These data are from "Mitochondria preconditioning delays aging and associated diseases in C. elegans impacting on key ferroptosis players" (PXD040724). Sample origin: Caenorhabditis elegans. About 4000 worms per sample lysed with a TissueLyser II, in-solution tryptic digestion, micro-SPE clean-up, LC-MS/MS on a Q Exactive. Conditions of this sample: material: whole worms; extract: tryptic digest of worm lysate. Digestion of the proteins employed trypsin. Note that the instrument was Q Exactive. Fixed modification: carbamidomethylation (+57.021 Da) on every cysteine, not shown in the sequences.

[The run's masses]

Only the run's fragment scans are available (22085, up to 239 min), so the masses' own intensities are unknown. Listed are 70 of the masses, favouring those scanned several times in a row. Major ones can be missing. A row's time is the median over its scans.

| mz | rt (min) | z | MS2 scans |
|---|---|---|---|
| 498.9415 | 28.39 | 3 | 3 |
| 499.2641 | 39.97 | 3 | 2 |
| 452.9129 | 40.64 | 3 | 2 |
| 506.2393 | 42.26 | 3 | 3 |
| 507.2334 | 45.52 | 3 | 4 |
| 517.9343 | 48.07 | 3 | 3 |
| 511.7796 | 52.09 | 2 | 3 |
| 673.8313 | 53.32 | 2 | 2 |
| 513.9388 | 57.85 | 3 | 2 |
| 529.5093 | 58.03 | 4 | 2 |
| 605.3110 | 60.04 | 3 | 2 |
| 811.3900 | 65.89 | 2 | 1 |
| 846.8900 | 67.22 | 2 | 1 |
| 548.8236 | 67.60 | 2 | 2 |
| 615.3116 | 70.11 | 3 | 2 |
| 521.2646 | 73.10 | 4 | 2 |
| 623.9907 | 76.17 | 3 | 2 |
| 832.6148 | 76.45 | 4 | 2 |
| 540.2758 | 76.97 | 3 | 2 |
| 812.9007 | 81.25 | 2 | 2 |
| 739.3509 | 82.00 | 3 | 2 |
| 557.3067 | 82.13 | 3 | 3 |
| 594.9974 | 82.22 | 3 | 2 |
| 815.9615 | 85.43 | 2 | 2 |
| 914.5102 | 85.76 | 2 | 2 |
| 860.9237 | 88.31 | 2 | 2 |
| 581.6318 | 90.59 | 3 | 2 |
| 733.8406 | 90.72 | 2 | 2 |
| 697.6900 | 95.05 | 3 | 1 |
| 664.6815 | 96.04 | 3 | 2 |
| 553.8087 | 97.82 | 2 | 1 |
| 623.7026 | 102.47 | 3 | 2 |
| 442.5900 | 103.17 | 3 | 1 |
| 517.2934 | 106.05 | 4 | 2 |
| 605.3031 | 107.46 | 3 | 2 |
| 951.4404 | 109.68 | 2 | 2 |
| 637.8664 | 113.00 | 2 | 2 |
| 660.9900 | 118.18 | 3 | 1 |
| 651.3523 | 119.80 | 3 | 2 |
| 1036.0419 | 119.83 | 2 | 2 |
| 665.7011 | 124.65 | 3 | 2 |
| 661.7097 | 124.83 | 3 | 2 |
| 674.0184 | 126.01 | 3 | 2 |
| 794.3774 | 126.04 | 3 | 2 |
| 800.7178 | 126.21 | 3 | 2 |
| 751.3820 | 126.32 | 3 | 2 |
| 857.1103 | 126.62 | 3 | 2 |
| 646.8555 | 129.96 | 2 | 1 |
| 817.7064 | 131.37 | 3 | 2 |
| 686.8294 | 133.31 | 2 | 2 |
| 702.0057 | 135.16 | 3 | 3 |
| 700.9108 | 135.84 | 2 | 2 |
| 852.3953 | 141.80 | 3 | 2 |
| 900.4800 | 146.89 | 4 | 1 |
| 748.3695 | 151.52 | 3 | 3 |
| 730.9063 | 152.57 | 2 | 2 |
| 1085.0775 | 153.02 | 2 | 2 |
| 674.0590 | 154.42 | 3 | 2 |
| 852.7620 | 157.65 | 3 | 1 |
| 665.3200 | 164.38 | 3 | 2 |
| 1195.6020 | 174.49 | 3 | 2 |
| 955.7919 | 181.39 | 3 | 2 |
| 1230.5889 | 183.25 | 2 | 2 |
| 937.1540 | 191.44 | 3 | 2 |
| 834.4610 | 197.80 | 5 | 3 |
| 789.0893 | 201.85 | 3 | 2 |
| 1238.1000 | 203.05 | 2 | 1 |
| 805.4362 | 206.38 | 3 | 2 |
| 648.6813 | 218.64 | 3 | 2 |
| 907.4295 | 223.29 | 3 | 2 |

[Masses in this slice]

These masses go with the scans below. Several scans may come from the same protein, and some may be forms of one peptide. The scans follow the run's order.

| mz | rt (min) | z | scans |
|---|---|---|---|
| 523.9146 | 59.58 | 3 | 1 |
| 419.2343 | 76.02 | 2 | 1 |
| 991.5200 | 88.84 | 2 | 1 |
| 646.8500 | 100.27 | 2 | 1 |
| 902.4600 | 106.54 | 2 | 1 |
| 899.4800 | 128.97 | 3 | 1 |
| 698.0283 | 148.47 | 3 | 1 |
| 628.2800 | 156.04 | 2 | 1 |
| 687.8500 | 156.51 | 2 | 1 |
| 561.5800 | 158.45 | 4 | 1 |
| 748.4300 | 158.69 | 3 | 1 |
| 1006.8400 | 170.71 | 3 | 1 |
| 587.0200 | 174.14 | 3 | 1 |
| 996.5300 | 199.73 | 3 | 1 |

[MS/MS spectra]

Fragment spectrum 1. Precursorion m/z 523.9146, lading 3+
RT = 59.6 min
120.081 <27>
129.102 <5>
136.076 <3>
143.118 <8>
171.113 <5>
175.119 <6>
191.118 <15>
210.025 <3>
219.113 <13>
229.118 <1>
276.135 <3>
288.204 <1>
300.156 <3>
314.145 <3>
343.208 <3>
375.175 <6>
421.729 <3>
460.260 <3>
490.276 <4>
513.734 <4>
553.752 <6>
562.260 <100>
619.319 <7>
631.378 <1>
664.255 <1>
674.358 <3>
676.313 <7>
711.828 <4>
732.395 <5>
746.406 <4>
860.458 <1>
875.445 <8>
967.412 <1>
Match: FALDPGGSSYDRER - fairly high
Protein: NADH dehydrogenase [ubiquinone] 1 beta subcomplex subunit 9 (C16A3.5, Q18036)
Annotation:
120.08 → imm(F)
136.08 → imm(Y)
175.12 → y1
191.12 → a2
219.11 → b2
229.12 → internal-LD
460.26 → y3
513.73 → y9(2+)
553.75 → y10-NH3(2+)
562.26 → y10(2+)
676.31 → y12(2+)
711.83 → y13(2+)
Probable second peptide in the scan: AVEDETLLR (2+), giving b2 171.11, y2 288.20, b3 300.16, y5 631.38, y6 746.41, y7 875.45

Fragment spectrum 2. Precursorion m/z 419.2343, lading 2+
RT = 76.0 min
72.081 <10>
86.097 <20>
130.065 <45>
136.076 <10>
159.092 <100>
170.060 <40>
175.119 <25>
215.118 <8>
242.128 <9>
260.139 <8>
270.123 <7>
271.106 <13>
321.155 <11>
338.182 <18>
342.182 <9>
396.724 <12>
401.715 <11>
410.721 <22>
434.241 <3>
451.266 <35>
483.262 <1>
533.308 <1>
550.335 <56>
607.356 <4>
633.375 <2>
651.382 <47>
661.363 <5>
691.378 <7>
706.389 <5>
Match: not identified

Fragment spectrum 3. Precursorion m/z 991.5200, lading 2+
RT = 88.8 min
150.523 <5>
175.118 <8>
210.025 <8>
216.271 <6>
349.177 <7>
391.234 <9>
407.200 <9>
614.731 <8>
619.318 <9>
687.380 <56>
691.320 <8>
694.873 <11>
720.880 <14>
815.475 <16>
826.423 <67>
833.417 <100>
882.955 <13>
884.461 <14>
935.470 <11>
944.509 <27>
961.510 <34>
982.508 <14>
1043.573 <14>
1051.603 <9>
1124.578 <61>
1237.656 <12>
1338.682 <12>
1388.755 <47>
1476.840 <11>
Match: unassigned

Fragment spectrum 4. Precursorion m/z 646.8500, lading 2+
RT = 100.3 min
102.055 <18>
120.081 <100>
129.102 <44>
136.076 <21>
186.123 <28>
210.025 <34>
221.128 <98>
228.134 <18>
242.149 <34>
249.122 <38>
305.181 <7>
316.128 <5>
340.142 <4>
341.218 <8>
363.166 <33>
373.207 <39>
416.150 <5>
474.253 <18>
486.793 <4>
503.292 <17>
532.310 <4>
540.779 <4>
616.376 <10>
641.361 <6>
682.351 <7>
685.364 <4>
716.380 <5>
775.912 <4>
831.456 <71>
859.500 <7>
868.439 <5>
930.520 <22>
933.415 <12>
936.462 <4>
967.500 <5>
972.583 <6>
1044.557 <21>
Match: TFNVGELNLASK - fairly high
Protein: TransThyretin-Related family domain (ttr-30, Q22341)
Annotation:
102.06 → imm(E)
120.08 → imm(F)
129.10 → y1-H2O
221.13 → a2
228.13 → internal-LN
249.12 → b2
305.18 → y3
341.22 → internal-LNL
363.17 → b3
532.31 → y5
831.46 → y8
930.52 → y9
1044.56 → y10

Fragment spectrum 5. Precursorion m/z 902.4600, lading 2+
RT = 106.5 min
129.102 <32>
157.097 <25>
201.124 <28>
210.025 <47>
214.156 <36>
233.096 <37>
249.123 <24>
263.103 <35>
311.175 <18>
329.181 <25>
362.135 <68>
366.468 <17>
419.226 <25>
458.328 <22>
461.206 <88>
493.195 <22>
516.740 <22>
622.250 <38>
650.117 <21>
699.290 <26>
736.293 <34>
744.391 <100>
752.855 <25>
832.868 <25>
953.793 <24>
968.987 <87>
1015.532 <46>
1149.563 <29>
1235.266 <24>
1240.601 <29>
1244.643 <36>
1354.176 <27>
Match: TMEVVTQLGTPLDGSAGK - fairly high
Protein: Protein HGH1 homolog (CELE_Y54H5A.2, Q9BL64)
Annotation:
129.10 → y1-H2O
233.10 → b2
329.18 → internal-VTQ
362.14 → b3
419.23 → y5
461.21 → b4
744.39 → y8
1015.53 → y11
1244.64 → y13

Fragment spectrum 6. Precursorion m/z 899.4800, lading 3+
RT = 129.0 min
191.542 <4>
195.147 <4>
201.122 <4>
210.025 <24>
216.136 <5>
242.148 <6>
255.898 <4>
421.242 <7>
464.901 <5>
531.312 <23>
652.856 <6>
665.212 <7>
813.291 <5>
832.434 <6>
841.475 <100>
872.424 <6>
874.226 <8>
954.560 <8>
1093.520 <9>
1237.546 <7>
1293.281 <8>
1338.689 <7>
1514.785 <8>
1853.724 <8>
Match: IEKAWDEEIASIQTQLPAAAPTVSK - low
Protein: NADH dehydrogenase [ubiquinone] 1 beta subcomplex subunit 9 (C16A3.5, Q18036), if the peptide is right
Annotation:
201.12 → internal-SI
216.14 → y2-H2O
242.15 → internal-IQ
421.24 → y9(2+)
531.31 → y5
841.48 → y9
954.56 → y10

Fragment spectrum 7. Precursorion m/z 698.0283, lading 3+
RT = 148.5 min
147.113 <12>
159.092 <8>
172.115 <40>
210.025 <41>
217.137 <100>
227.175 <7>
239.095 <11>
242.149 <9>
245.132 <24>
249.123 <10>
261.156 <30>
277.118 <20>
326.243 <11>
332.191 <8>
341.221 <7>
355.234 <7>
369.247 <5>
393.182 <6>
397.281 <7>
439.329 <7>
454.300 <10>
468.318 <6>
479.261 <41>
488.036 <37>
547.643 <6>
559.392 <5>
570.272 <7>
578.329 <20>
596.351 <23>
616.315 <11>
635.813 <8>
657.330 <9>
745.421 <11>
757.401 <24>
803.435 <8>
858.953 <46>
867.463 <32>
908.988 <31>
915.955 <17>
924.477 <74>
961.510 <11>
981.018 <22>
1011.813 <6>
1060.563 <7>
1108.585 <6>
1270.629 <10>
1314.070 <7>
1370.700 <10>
Match: MLNEDELRDATLLVFANK - high
Protein: a variant or close relative of ADP-ribosylation factor 1-like 2 (arf-1, Q10943)
Annotation:
147.11 → y1
217.14 → a2
227.18 → internal-LL
245.13 → b2
261.16 → y2
326.24 → internal-LLV
332.19 → y3
479.26 → y4
578.33 → y5
745.42 → y13(2+)
867.46 → y15(2+)
924.48 → y16(2+)
981.02 → y17(2+)

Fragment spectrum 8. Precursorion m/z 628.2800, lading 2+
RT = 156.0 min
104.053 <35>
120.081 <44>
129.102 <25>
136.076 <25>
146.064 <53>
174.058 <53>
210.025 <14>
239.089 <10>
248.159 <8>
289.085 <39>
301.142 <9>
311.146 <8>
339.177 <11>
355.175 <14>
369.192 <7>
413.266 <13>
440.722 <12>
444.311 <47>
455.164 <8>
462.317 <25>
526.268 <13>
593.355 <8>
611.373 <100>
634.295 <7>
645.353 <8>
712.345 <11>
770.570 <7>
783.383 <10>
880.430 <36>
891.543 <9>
Match: [Acetyl]-MDSPAWMFTK - high
Protein: NADH dehydrogenase [ubiquinone] 1 beta subcomplex subunit 9 (C16A3.5, Q18036)
Annotation:
104.05 → imm(M)
120.08 → imm(F)
129.10 → y1-H2O
146.06 → a1
174.06 → b1
248.16 → y2
289.09 → b2
355.18 → internal-PAW
440.72 → y7(2+)
455.16 → b4-H2O
526.27 → y4
712.35 → y5
783.38 → y6
880.43 → y7

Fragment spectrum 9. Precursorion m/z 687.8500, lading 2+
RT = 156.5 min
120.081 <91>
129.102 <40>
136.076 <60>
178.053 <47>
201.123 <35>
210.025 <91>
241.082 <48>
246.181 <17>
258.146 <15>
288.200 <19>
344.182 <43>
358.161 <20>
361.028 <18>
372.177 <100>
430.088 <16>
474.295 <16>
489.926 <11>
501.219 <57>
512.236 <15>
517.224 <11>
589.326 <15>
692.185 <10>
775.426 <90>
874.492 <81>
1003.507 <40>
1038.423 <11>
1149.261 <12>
Match: [Acetyl]-TDLEVSVDDLVK - high
Protein: Protein HGH1 homolog (CELE_Y54H5A.2, Q9BL64)
Annotation:
129.10 → y1-H2O
241.08 → b2-H2O
246.18 → y2
344.18 → a3
358.16 → internal-DLE
372.18 → b3
474.30 → y4
501.22 → b4
589.33 → y5
775.43 → y7
874.49 → y8

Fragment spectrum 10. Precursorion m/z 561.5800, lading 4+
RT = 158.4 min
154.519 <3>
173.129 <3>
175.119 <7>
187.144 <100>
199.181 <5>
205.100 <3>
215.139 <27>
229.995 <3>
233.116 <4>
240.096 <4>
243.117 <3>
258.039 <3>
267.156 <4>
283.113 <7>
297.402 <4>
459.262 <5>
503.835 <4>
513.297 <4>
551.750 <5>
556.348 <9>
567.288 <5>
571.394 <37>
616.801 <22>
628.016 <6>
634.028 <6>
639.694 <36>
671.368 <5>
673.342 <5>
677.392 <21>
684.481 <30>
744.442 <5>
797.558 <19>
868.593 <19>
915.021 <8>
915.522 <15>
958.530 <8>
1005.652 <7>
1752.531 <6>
Match: TLLSSQQEHTLHALIGILIR - fairly high
Protein: Protein HGH1 homolog (CELE_Y54H5A.2, Q9BL64)
Annotation:
175.12 → y1
187.14 → a2
215.14 → b2
571.39 → y5
684.48 → y6
797.56 → y7
868.59 → y8
915.02 → y16(2+)
915.52 → y16(2+) M+1
958.53 → y17(2+)
1005.65 → y9

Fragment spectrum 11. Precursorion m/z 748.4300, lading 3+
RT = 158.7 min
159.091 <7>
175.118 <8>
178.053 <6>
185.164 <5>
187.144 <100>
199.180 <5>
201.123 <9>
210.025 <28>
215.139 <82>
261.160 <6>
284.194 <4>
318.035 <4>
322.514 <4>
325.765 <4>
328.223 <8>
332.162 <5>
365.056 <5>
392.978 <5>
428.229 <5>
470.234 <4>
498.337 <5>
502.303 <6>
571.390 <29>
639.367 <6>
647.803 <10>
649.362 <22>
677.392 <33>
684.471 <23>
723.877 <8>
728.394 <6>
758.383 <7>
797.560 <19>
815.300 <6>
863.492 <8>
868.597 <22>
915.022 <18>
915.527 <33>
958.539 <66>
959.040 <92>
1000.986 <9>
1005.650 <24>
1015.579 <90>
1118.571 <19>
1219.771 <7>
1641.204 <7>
The same neutral mass as scan 10, in a different charge state and at about the same time. The peaks in common include scan 10's y1, y5, y6, y7, y8, y9, y16(2+) and y17(2+).
Match: TLLSSQQEHTLHALIGILIR - high
Protein: Protein HGH1 homolog (CELE_Y54H5A.2, Q9BL64)
Annotation:
175.12 → y1
187.14 → a2
201.12 → internal-LS
215.14 → b2
284.19 → internal-LIG
328.22 → b3
571.39 → y5
684.47 → y6
797.56 → y7
868.60 → y8
915.02 → y16(2+)
915.53 → y16(2+) M+1
958.54 → y17(2+)
959.04 → y17(2+) M+1
1005.65 → y9

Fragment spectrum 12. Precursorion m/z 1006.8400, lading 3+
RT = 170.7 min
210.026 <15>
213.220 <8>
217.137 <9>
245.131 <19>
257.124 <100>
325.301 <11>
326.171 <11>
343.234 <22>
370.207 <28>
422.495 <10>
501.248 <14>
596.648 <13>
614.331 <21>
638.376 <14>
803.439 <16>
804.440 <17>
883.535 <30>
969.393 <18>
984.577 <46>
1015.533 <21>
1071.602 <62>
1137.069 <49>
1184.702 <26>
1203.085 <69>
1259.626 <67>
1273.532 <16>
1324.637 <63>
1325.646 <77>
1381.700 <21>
Match: MQQLLRFNSLTFQSIRWNCPWHR - low; or NAAIMIMNEANVEAFGRPAFNFYSIVK as its M+1 isotope - very low
Protein: 30S ribosomal protein S18 (C53H9.3, Q2A956), if the peptide is right
Annotation (first sequence):
370.21 → internal-QQL
501.25 → b4
614.33 → b5
1203.09 → y18(2+)
1259.63 → y19(2+)
1324.64 → y9
1325.65 → y9 M+1

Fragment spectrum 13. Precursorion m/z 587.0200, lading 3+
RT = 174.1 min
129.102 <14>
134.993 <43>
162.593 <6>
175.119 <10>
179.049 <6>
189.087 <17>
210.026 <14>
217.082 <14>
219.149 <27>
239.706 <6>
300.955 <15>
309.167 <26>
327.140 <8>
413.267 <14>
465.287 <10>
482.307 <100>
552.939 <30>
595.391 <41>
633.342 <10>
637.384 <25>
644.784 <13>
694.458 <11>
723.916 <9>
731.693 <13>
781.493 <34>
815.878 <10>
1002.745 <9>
Match: FVGFTVVNLSVLPPIR as its M+1 isotope - fairly high
Protein: Protein HGH1 homolog (CELE_Y54H5A.2, Q9BL64)
Annotation:
175.12 → y1
219.15 → a2
482.31 → y4
595.39 → y5
633.34 → b6-H2O
694.46 → y6
781.49 → y7

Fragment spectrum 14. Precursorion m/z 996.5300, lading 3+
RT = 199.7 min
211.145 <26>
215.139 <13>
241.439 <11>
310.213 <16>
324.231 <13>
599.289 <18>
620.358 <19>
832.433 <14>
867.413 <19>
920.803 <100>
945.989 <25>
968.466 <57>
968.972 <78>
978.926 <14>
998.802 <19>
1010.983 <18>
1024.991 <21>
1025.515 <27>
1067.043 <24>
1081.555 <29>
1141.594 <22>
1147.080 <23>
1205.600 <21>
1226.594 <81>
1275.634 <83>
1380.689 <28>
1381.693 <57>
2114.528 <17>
Match: LLPIVCELLTTAETTEIRECAADVLR as its M+1 isotope - low
Protein: Protein HGH1 homolog (CELE_Y54H5A.2, Q9BL64), if the peptide is right
Annotation:
310.21 → internal-PIV
324.23 → b3
867.41 → y15(2+)
968.47 → y17(2+)
968.97 → y17(2+) M+1
1024.99 → y18(2+)
1081.56 → y19(2+)
1275.63 → y22(2+)
1380.69 → y24(2+)

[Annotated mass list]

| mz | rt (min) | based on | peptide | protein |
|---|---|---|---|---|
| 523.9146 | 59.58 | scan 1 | FALDPGGSSYDRER | C16A3.5 |
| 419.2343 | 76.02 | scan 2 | no label | - |
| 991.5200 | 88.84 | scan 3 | no label | - |
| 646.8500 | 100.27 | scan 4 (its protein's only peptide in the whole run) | TFNVGELNLASK | ttr-30 (rests on one peptide) |
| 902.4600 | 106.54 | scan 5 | TMEVVTQLGTPLDGSAGK | Protein HGH1 homolog (Q9BL64) |
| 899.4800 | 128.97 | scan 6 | IEKAWDEEIASIQTQLPAAAPTVSK (uncertain) | C16A3.5, if the peptide is right |
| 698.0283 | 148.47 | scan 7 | MLNEDELRDATLLVFANK | a variant or close relative of arf-1 |
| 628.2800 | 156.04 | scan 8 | [Acetyl]-MDSPAWMFTK | C16A3.5 |
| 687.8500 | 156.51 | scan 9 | [Acetyl]-TDLEVSVDDLVK | Protein HGH1 homolog (Q9BL64) |
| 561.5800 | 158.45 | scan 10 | TLLSSQQEHTLHALIGILIR | Protein HGH1 homolog (Q9BL64) |
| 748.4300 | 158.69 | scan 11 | TLLSSQQEHTLHALIGILIR | Protein HGH1 homolog (Q9BL64) |
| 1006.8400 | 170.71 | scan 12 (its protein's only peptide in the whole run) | MQQLLRFNSLTFQSIRWNCPWHR (only a guess) | C53H9.3, if the peptide is right (rests on one peptide) |
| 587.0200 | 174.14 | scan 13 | FVGFTVVNLSVLPPIR as its M+1 isotope | Protein HGH1 homolog (Q9BL64) |
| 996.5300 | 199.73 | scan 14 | LLPIVCELLTTAETTEIRECAADVLR as its M+1 isotope (uncertain) | Protein HGH1 homolog (Q9BL64), if the peptide is right |

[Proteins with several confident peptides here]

- Scans 1 and 8: 2 peptides of NADH dehydrogenase [ubiquinone] 1 beta subcomplex subunit 9 (C16A3.5, Q18036). These scans cover residues 1-10 and 85-98 of its 163 residues. Scan 6 may belong here too.
- Scans 5, 9, 10, 11 and 13: 4 peptides of Protein HGH1 homolog (CELE_Y54H5A.2, Q9BL64). These scans cover residues 2-13, 27-44, 161-176 and 327-346 of its 375 residues. Scan 14 may belong here too.